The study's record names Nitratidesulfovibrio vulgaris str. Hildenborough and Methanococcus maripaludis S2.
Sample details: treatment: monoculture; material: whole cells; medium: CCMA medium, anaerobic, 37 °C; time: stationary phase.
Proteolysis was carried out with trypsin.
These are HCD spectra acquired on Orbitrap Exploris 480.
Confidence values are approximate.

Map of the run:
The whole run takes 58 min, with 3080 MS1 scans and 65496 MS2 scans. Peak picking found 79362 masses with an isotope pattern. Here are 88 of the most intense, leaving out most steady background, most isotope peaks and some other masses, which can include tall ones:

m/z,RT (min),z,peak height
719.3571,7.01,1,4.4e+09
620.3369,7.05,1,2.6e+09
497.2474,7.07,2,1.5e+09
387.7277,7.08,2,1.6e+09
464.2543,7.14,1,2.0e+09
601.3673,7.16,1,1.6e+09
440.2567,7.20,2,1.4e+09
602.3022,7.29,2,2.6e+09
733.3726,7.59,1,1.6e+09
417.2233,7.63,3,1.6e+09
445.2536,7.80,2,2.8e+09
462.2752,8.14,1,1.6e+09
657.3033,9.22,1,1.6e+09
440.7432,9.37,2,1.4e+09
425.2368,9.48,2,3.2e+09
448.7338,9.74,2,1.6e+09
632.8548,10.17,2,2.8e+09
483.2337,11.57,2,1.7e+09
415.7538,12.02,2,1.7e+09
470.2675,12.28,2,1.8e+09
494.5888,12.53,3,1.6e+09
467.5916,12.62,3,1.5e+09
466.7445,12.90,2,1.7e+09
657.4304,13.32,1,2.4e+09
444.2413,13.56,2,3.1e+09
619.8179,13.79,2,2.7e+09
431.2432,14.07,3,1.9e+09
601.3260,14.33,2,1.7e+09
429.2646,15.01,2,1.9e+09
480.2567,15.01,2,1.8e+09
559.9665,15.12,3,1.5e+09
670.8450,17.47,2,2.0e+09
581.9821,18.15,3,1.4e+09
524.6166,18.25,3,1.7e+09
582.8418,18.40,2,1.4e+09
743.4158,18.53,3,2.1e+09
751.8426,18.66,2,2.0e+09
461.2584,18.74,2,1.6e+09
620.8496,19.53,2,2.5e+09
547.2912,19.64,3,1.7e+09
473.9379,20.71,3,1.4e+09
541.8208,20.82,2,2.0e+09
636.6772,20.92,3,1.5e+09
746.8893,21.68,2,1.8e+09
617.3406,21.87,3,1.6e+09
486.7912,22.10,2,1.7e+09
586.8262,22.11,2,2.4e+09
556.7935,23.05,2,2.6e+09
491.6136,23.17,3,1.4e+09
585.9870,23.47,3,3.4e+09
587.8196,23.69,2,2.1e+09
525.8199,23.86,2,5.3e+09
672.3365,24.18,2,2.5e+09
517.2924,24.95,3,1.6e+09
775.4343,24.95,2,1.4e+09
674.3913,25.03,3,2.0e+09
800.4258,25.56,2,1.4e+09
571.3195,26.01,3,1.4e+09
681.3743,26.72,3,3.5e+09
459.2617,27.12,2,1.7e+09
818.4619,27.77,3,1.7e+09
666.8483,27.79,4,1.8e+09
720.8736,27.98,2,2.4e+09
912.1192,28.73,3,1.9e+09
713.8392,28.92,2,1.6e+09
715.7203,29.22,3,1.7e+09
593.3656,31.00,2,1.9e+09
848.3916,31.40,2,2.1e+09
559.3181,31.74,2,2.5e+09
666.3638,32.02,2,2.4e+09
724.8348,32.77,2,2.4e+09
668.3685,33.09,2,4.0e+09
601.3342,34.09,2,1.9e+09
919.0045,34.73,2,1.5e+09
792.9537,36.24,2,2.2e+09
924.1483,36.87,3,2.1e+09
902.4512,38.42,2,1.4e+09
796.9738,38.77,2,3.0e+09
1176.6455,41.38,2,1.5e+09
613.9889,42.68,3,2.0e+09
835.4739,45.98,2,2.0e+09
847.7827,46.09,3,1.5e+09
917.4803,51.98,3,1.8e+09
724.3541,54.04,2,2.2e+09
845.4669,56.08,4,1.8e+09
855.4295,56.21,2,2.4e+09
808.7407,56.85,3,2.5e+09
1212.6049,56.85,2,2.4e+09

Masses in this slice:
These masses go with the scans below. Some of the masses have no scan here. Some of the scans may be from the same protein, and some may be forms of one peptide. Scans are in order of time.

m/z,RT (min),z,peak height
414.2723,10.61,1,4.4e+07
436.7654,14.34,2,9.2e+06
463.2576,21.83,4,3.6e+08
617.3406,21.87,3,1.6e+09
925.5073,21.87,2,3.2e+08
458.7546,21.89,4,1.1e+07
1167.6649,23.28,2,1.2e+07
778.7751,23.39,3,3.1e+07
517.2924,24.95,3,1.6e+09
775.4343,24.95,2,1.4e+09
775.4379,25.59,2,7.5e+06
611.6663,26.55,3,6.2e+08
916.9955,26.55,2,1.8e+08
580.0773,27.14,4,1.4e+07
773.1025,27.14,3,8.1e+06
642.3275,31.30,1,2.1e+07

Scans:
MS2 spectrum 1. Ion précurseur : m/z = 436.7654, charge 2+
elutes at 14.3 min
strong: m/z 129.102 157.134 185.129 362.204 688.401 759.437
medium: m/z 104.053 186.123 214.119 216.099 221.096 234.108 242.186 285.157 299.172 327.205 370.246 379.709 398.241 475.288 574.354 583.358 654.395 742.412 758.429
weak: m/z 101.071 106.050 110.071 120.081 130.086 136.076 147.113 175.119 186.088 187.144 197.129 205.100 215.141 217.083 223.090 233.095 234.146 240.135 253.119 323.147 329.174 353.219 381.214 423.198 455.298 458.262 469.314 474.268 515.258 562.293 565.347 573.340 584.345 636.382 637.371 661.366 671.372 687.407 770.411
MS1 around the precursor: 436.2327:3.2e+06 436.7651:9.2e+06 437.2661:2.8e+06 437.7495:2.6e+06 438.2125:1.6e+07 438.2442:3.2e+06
Annotation:
  157.134 a2
  185.129 b2
  759.437 y7
  688.401 y6
  362.204 y3
  475.288 y4
  285.157 int. ANV
  299.172 b3
  242.186 int. LK
  214.119 int. NV
  398.241 b4
  327.205 int. NVL
  370.246 a4
  234.108 y2
  186.123 int. NV-CO
  742.412 y7-NH3
  574.354 y5
  216.099 y2-H2O
  106.050 y1
  671.372 y6-NH3
  217.083 y2-NH3
  186.088 int. AN
  101.071 imm. Q
  469.314 int. VLKQ
  455.298 int. NVLK
  458.262 y4-NH3
  381.214 b4-NH3
Proposed peptides:
1. IANVLKQS - 0.99
Source protein: S-layer protein (slp, Q6M088)

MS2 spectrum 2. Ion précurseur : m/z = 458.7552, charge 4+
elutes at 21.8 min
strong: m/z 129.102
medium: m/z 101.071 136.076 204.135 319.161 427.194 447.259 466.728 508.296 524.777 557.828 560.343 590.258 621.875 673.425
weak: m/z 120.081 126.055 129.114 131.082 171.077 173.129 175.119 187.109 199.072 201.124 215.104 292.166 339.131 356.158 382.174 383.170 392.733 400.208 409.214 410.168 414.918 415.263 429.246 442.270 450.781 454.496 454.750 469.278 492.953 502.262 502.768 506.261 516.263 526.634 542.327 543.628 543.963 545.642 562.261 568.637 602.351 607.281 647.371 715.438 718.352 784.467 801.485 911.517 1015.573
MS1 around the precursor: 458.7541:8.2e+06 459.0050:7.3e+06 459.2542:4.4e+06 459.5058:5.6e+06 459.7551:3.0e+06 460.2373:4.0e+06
Annotation:
  129.102 y1-H2O
  204.135 y2
  590.258 b6
  560.343 y5
  673.425 y6
  447.259 y4
  557.828 y10^2
  136.076 imm. Y
  427.194 b5
  466.728 b9^2
  319.161 y3
  508.296 y9^2
  621.875 y11^2
  101.071 a1
  543.963 b15^3+i
  562.261 a6
  492.953 y13^3
  187.109 y2-NH3
  516.263 b10^2
  410.168 b5-NH3
  339.131 b4-NH3
  543.628 b15^3
  801.485 y7
  392.733 y7-NH3^2
  400.208 b8-H2O^2
  718.352 b7
  450.781 y8^2
  356.158 b4
  506.261 int. YKVD
  454.750 p-NH3^4+i
  215.104 int. VD
  442.270 y8-NH3^2
  454.496 p-NH3^4
  429.246 y4-H2O
  542.327 y5-H2O
  469.278 y12^3
  199.072 b2-NH3
  409.214 b8^2
  292.166 int. YK
  1015.573 y9
  414.918 y11^3
Proposed peptides:
1. QSGT[-18.0106]AYKVDVQLLKDGK - 0.75
2. QS[-18.0106]GTAYKVDVQLLKDGK - 0.10
Source protein: S-layer protein (slp, Q6M088)

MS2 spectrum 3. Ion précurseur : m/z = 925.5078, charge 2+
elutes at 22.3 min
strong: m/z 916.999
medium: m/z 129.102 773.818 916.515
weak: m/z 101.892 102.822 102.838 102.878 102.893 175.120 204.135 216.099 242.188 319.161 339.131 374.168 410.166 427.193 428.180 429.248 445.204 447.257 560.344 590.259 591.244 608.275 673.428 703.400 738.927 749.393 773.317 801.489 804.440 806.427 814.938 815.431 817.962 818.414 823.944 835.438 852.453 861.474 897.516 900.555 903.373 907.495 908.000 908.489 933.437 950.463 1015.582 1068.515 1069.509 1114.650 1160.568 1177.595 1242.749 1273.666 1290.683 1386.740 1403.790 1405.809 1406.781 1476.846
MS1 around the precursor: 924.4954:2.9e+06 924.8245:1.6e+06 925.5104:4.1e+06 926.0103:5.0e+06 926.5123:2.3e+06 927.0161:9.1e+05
Annotation:
  916.999 p-NH3^2
  916.515 p-H2O^2
  129.102 y1-H2O
  447.257 y4
  319.161 y3
  1114.650 y10
  1242.749 y11
  1015.582 y9
  861.474 y16^2
  900.555 y8
  815.431 b15-NH3^2
  1405.809 y12
  823.944 b15^2
  560.344 y5
  814.938 b15-H2O^2
  428.180 b5-NH3
  204.135 y2
  818.414 b8-NH3
  673.428 y6
  817.962 y15^2
  852.453 b16^2
  933.437 b9-NH3
  801.489 y7
  427.193 b5-H2O
  950.463 b9
  1476.846 y13
  835.438 b8
  591.244 b6-NH3
  1386.740 b13-NH3
  703.400 y12^2
  216.099 b2
  242.188 int. LK
  1160.568 b11-NH3
  608.275 b6
  429.248 y4-H2O
  1290.683 b12
  1177.595 b11
  374.168 b4
  445.204 b5
  738.927 y13^2
  590.259 b6-H2O
Proposed peptides:
1. QSGTAYKVDVQLLKDGK - 0.99
Source protein: S-layer protein (slp, Q6M088)

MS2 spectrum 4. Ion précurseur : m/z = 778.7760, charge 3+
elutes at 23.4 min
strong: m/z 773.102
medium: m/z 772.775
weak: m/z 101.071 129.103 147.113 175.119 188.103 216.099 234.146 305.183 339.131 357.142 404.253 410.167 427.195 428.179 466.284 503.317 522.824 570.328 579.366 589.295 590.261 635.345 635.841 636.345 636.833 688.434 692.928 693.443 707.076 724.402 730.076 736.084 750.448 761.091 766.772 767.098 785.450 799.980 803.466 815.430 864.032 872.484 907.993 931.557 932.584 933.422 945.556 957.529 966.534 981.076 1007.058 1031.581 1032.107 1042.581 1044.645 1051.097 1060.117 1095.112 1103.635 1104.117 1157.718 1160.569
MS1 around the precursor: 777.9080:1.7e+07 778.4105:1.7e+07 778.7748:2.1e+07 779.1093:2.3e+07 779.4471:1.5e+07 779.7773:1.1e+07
Relative to scan 3, the neutral mass is about 484.31 Da heavier. Shared peaks include that scan's b2. Moved by the same mass: scan 3's y2 to 688.434 (y7 here), y3 to 803.466 (y8 here), y4 to 931.557 (y9 here), y5 to 1044.645 (y10 here), y6 to 1157.718 (y11 here).
Annotation:
  773.102 p-NH3^3
  772.775 p-H2O^3
  931.557 y9
  129.103 y1-H2O
  803.466 y8
  692.928 y13^2
  1060.117 y20^2
  1044.645 y10
  234.146 y2
  305.183 y3
  945.556 y17^2
  688.434 y7
  864.032 y16^2
  981.076 y18^2
  1103.635 y21^2
  736.084 y21^3
  799.980 y15^2
  933.422 b9-NH3
  101.071 a1
  404.253 y4
  1042.581 b20-NH3^2
  147.113 y1
  428.179 b5-NH3
  216.099 b2
  466.284 y9^2
  1007.058 b19-NH3^2
  1051.097 b20^2
  707.076 y20^3
  188.103 a2
  636.833 b12-H2O^2
  522.824 y10^2
  1157.718 y11
  579.366 y11^2
  1160.569 b11-NH3
  750.448 y14^2
  957.529 b18-NH3^2
  815.430 b15-NH3^2
  427.195 b5-H2O
  357.142 b4-NH3
  1095.112 y21-NH3^2
  1031.581 y19^2
  503.317 y5
  589.295 b11^2
  590.261 b6-H2O
  785.450 y8-H2O
  907.993 b17-NH3^2
Proposed peptides:
1. QSGTAYKVDVQLLKDGKVVASK - 0.99
Source protein: S-layer protein (slp, Q6M088)

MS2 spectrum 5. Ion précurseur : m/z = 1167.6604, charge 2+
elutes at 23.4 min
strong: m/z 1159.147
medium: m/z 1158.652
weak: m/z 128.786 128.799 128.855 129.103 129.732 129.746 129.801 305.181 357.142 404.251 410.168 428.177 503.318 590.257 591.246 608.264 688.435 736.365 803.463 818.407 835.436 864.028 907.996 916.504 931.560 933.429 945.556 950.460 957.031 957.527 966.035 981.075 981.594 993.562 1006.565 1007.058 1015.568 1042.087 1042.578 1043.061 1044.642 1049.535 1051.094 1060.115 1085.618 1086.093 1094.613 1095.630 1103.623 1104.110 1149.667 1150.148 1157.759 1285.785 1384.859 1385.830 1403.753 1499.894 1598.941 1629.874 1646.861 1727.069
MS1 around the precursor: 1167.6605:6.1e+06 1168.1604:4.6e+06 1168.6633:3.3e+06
The same neutral mass as scan 4, in a different charge state and at about the same time. Shared peaks include scan 4's y8, y9, y10, y16^2, y17^2, y18^2, y20^2 and y21^2.
Annotation:
  1159.147 p-NH3^2
  1158.652 p-H2O^2
  688.435 y7
  1051.094 b20^2
  1042.578 b20-NH3^2
  1015.568 b19^2
  1499.894 y14
  404.251 y4
  1094.613 b21^2
  1384.859 y13
  803.463 y8
  931.560 y9
  1598.941 y15
  950.460 b9
  1086.093 b21-NH3^2
  1007.058 b19-NH3^2
  503.318 y5
  1103.623 y21^2
  835.436 b8
  428.177 b5-NH3
  1285.785 y12
  933.429 b9-NH3
  818.407 b8-NH3
  1044.642 y10
  1060.115 y20^2
  1049.535 b10
  957.527 b18-NH3^2
  1646.861 b15
  305.181 y3
  945.556 y17^2
  1403.753 b13
  736.365 b7
  591.246 b6-NH3
  966.035 b18^2
  1727.069 y16
  1085.618 b21-H2O^2
  608.264 b6
  1042.087 b20-H2O^2
  864.028 y16^2
  1629.874 b15-NH3
  916.504 b17^2
  957.031 b18-H2O^2
  590.257 b6-H2O
  129.103 y1-H2O
  1006.565 b19-H2O^2
  981.075 y18^2
  907.996 b17-NH3^2
  357.142 b4-NH3
Proposed peptides:
1. QSGTAYKVDVQLLKDGKVVASK - 0.99
Source protein: S-layer protein (slp, Q6M088)

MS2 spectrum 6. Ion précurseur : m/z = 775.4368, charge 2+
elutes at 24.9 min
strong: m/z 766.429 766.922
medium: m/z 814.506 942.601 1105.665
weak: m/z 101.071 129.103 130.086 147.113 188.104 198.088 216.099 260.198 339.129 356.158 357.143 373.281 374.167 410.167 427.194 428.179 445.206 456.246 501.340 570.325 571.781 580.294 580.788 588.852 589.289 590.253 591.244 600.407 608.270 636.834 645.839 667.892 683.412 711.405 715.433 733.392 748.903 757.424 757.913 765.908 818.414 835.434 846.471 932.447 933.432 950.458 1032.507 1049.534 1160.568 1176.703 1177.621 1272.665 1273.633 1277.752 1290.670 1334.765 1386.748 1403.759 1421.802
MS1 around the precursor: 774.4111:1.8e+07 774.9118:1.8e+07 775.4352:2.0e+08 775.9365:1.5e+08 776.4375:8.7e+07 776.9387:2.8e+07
Compared with scan 3, the neutral mass is about 300.14 Da lighter. The peaks in common include that scan's b2, b4, b5, b6, b8, b9 and b12. Shifted by that mass: that scan's y4 to 147.113 (y1 here), y5 to 260.198 (y2 here), y6 to 373.281 (y3 here), y7 to 501.340 (y4 here), y8 to 600.407 (y5 here).
Annotation:
  766.922 p-NH3^2
  766.429 p-H2O^2
  1105.665 y9
  942.601 y8
  814.506 y7
  147.113 y1
  260.198 y2
  600.407 y5
  129.103 y1-H2O
  711.405 y13^2
  1176.703 y10
  428.179 b5-NH3
  715.433 y6
  933.432 b9-NH3
  373.281 y3
  667.892 y12^2
  1160.568 b11-NH3
  216.099 b2
  357.143 b4-NH3
  1334.765 y12
  636.834 b12-H2O^2
  101.071 a1
  589.289 b11^2
  950.458 b9
  580.294 b11-H2O^2
  1049.534 b10
  130.086 y1-NH3
  1290.670 b12
  591.244 b6-NH3
  427.194 b5-H2O
  645.839 b12^2
  1273.633 b12-NH3
  590.253 b6-H2O
  445.206 b5
  374.167 b4
  188.104 a2
  501.340 y4
  1032.507 b10-NH3
  580.788 b11-NH3^2
  818.414 b8-NH3
  456.246 int. DVQL
  932.447 b9-H2O
  1421.802 y13
  835.434 b8
  1403.759 b13
  588.852 y10^2
  1386.748 b13-NH3
  356.158 b4-H2O
  198.088 b2-H2O
  1277.752 y11
  608.270 b6
  1272.665 b12-H2O
Proposed peptides:
1. QSGTAYKVDVQLLK - 0.99
Source protein: S-layer protein (slp, Q6M088)

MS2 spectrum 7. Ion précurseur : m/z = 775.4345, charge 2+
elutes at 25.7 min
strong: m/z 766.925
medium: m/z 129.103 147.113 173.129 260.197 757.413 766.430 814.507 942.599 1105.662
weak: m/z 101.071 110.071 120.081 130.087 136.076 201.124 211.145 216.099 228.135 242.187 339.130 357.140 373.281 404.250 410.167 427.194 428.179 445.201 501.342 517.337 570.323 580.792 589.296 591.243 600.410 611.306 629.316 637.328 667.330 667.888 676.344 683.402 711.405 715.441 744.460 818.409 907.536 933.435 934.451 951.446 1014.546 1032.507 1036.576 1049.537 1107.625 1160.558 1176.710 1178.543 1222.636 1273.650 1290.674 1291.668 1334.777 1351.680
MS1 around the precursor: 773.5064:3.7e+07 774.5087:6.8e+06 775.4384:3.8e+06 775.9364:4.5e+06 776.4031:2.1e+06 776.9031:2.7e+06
Same precursor as scan 6. Recurring here: scan 6's y6, y7, y8, y9, y10, y12, y12^2 and y13^2.
Annotation:
  766.925 p-NH3^2
  129.103 y1-H2O
  766.430 p-H2O^2
  147.113 y1
  260.197 y2
  942.599 y8
  1105.662 y9
  814.507 y7
  600.410 y5
  711.405 y13^2
  428.179 b5-NH3
  130.087 y1-NH3
  715.441 y6
  933.435 b9-NH3
  1176.710 y10
  373.281 y3
  101.071 a1
  136.076 imm. Y
  667.888 y12^2
  242.187 y2-H2O
  1160.558 b11-NH3
  357.140 b4-NH3
  818.409 b8-NH3
  216.099 b2
  228.135 int. VQ
  1273.650 b12-NH3
  591.243 b6-NH3
  501.342 y4
  1049.537 b10
  1291.668 b12+i
  1334.777 y12
  1032.507 b10-NH3
  445.201 b5
  589.296 b11^2
  427.194 b5-H2O
  637.328 b12-NH3^2
  580.792 b11-NH3^2
  1290.674 b12
Proposed peptides:
1. QSGTAYKVDVQLLK - 0.99
Source protein: S-layer protein (slp, Q6M088)
Looks chimeric with: SIEDAEYLVEKGAK [z=2] - b2 201.124, y7 744.460, y9 1036.576, y11 1222.636, y12 1351.680

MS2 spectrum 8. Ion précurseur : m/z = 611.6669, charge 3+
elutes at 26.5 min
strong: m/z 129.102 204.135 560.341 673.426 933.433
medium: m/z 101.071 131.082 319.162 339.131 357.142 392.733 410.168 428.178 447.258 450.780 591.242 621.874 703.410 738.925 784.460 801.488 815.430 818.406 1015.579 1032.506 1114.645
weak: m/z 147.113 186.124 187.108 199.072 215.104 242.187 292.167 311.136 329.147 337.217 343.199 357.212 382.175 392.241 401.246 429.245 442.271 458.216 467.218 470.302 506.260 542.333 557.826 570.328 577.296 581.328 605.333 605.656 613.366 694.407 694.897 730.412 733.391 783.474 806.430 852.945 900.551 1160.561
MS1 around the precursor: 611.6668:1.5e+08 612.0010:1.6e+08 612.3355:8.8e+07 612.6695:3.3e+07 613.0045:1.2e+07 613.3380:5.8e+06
Against scan 3, the neutral mass is about 17.02 Da lighter. Shared peaks include scan 3's y5, y6, y7, y8, y9, y10, y12^2 and y13^2. Moved by the same mass: scan 3's b2 to 199.072, b4 to 357.142, b5 to 428.178, b6 to 591.242, b8 to 818.406.
Annotation:
  933.433 b9
  673.426 y6
  204.135 y2
  560.341 y5
  129.102 y1-H2O
  447.258 y4
  703.410 y12^2
  815.430 b15^2
  339.131 b4-H2O
  357.142 b4
  410.168 b5-H2O
  738.925 y13^2
  428.178 b5
  621.874 y11^2
  784.460 y7-NH3
  319.162 y3
  801.488 y7
  101.071 imm. Q
  1032.506 b10
  450.780 y8^2
  1015.579 y9
  818.406 b8
  591.242 b6
  1114.645 y10
  392.733 y7-NH3^2
  1160.561 b11
  329.147 a4
  506.260 int. YKVD
  292.167 int. YK
  470.302 int. LLKD
  605.656 p-H2O^3
  442.271 y8-NH3^2
  429.245 y4-H2O
  900.551 y8
  392.241 y7-H2O^2
  343.199 int. KVD
  458.216 b9-H2O^2
  337.217 y6^2
  187.108 y2-NH3
  694.897 y12-NH3^2
  613.366 y11-NH3^2
  557.826 y10^2
  401.246 y7^2
  215.104 int. VD
  186.124 y2-H2O
  242.187 int. LK
  199.072 b2
  542.333 y5-H2O
  730.412 y13-NH3^2
  147.113 y1
  694.407 y12-H2O^2
  806.430 b15-H2O^2
  357.212 int. LKD
  783.474 y7-H2O
  467.218 b9^2
Proposed peptides:
1. [-17.0265]-QSGTAYKVDVQLLKDGK - 0.99
Source protein: S-layer protein (slp, Q6M088)

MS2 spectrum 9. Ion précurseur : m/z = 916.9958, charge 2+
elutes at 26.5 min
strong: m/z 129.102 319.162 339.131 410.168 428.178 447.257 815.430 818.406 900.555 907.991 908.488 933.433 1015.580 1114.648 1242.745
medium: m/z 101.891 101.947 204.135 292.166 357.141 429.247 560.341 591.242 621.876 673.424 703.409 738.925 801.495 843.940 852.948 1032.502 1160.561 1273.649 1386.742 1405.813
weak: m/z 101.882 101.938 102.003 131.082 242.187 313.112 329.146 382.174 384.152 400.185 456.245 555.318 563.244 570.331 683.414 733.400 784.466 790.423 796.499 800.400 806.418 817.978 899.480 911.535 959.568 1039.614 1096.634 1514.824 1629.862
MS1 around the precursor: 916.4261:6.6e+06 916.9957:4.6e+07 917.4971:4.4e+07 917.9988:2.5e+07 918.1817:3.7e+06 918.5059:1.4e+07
The same neutral mass as scan 8, at another charge and at about the same time. Shared peaks include scan 8's y5, y6, y8, y9, y10, y11^2, y12^2 and y13^2.
Annotation:
  428.178 b5
  410.168 b5-H2O
  1114.648 y10
  908.488 p-NH3^2
  447.257 y4
  319.162 y3
  129.102 y1-H2O
  1015.580 y9
  815.430 b15^2
  907.991 p-H2O^2
  1242.745 y11
  933.433 b9
  818.406 b8
  900.555 y8
  339.131 b4-H2O
  560.341 y5
  357.141 b4
  204.135 y2
  591.242 b6
  673.424 y6
  292.166 int. YK
  703.409 y12^2
  1405.813 y12
  1273.649 b12
  1160.561 b11
  621.876 y11^2
  1032.502 b10
  429.247 y4-H2O
  738.925 y13^2
  843.940 b16^2
  1514.824 b14
  800.400 b8-H2O
  563.244 a6
  1629.862 b15
  456.245 int. DVQL
  1096.634 y10-H2O
  806.418 b15-H2O^2
  329.146 a4
  242.187 int. LK
  400.185 a5
Proposed peptides:
1. [-17.0265]-QSGTAYKVDVQLLKDGK - 0.99
Source protein: S-layer protein (slp, Q6M088)

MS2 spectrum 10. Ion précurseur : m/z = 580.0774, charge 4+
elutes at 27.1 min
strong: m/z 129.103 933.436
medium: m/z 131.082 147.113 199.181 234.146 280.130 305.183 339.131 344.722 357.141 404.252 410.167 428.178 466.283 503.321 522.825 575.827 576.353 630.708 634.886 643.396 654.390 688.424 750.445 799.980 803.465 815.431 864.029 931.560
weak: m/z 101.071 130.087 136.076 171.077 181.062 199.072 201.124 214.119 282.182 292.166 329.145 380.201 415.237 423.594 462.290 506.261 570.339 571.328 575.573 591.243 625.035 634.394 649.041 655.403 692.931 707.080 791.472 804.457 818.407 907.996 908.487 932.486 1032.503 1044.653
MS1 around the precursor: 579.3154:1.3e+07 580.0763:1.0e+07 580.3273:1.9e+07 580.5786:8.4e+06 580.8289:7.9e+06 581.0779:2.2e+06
Relative to scan 4, the neutral mass is about 17.03 Da lighter. Shared peaks include scan 4's y9^2, y10, y10^2, y13^2, y14^2, y15^2, y16^2 and y20^3. Moved by the same mass: scan 4's b2 to 199.072.
Annotation:
  129.103 y1-H2O
  933.436 b9
  344.722 y7^2
  799.980 y15^2
  654.390 y18^3
  339.131 b4-H2O
  643.396 y12^2
  630.708 y17^3
  357.141 b4
  522.825 y10^2
  634.886 y12-NH3^2
  750.445 y14^2
  404.252 y4
  410.167 b5-H2O
  815.431 b15^2
  803.465 y8
  576.353 y16^3
  466.283 y9^2
  305.183 y3
  503.321 y5
  428.178 b5
  234.146 y2
  931.560 y9
  147.113 y1
  864.029 y16^2
  575.827 p-H2O^4+i
  591.243 b6
  101.071 imm. Q
  634.394 y12-H2O^2
  136.076 imm. Y
  292.166 int. YK
  692.931 y13^2
  707.080 y20^3
  1032.503 b10
  329.145 a4
  575.573 p-H2O^4
  818.407 b8
  462.290 y13^3
  199.072 b2
  791.472 y15-NH3^2
  907.996 b17^2
  506.261 int. YKVD
  130.087 y1-NH3
  171.077 a2
  1044.653 y10
  181.062 b2-H2O
Proposed peptides:
1. [-17.0265]-QSGTAYKVDVQLLKDGKVVASK - 0.99
Source protein: S-layer protein (slp, Q6M088)

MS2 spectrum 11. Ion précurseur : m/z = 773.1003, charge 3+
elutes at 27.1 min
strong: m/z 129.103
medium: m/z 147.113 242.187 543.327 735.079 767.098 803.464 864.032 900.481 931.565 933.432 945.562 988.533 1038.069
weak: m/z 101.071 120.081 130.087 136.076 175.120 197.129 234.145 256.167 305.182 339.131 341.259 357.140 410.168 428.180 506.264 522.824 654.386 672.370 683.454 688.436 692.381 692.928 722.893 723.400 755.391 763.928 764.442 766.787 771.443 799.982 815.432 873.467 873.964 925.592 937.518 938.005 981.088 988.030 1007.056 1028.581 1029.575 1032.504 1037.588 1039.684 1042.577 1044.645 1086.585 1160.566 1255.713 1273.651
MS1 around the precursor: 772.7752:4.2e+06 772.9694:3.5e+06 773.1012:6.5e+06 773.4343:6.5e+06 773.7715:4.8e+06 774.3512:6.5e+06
Same neutral mass as scan 10, at another charge and at about the same time. Recurring here: that scan's y3, y8, y9, y10, y10^2, y13^2, y15^2 and y16^2.
Annotation:
  129.103 y1-H2O
  767.098 p-H2O^3
  803.464 y8
  931.565 y9
  945.562 y17^2
  147.113 y1
  933.432 b9
  864.032 y16^2
  242.187 int. LK
  799.982 y15^2
  410.168 b5-H2O
  428.180 b5
  234.145 y2
  1044.645 y10
  1160.566 b11
  688.436 y7
  692.928 y13^2
  136.076 imm. Y
  339.131 b4-H2O
  357.140 b4
  815.432 b15^2
  305.182 y3
  1273.651 b12
  1042.577 b20^2
  1007.056 b19^2
  522.824 y10^2
  130.087 y1-NH3
  1032.504 b10
  981.088 y18^2
  506.264 int. YKVD
  101.071 imm. Q
Proposed peptides:
1. [-17.0265]-QSGTAYKVDVQLLKDGKVVASK - 0.99
Source protein: S-layer protein (slp, Q6M088)

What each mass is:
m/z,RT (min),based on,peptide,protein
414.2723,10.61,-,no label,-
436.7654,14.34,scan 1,IANVLKQS,slp
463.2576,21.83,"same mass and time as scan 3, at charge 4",QSGTAYKVDVQLLKDGK,slp
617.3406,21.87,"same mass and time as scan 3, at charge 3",QSGTAYKVDVQLLKDGK,slp
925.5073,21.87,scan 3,QSGTAYKVDVQLLKDGK,slp
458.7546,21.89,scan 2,QSGT[-18.0106]AYKVDVQLLKDGK (site uncertain),slp
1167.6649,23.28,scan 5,QSGTAYKVDVQLLKDGKVVASK,slp
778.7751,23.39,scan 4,QSGTAYKVDVQLLKDGKVVASK,slp
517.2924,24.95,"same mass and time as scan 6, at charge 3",QSGTAYKVDVQLLK,slp
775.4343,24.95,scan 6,QSGTAYKVDVQLLK,slp
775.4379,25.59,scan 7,QSGTAYKVDVQLLK,slp
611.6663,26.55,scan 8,[-17.0265]-QSGTAYKVDVQLLKDGK,slp
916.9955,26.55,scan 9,[-17.0265]-QSGTAYKVDVQLLKDGK,slp
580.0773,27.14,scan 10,[-17.0265]-QSGTAYKVDVQLLKDGKVVASK,slp
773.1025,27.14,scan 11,[-17.0265]-QSGTAYKVDVQLLKDGKVVASK,slp
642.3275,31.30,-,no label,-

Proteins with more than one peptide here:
- Scans 1, 2, 3, 4, 5, 6, 7, 8, 9, 10 and 11: 4 peptides of S-layer protein (slp, Q6M088). These scans cover residues 297-324 of its 575 residues.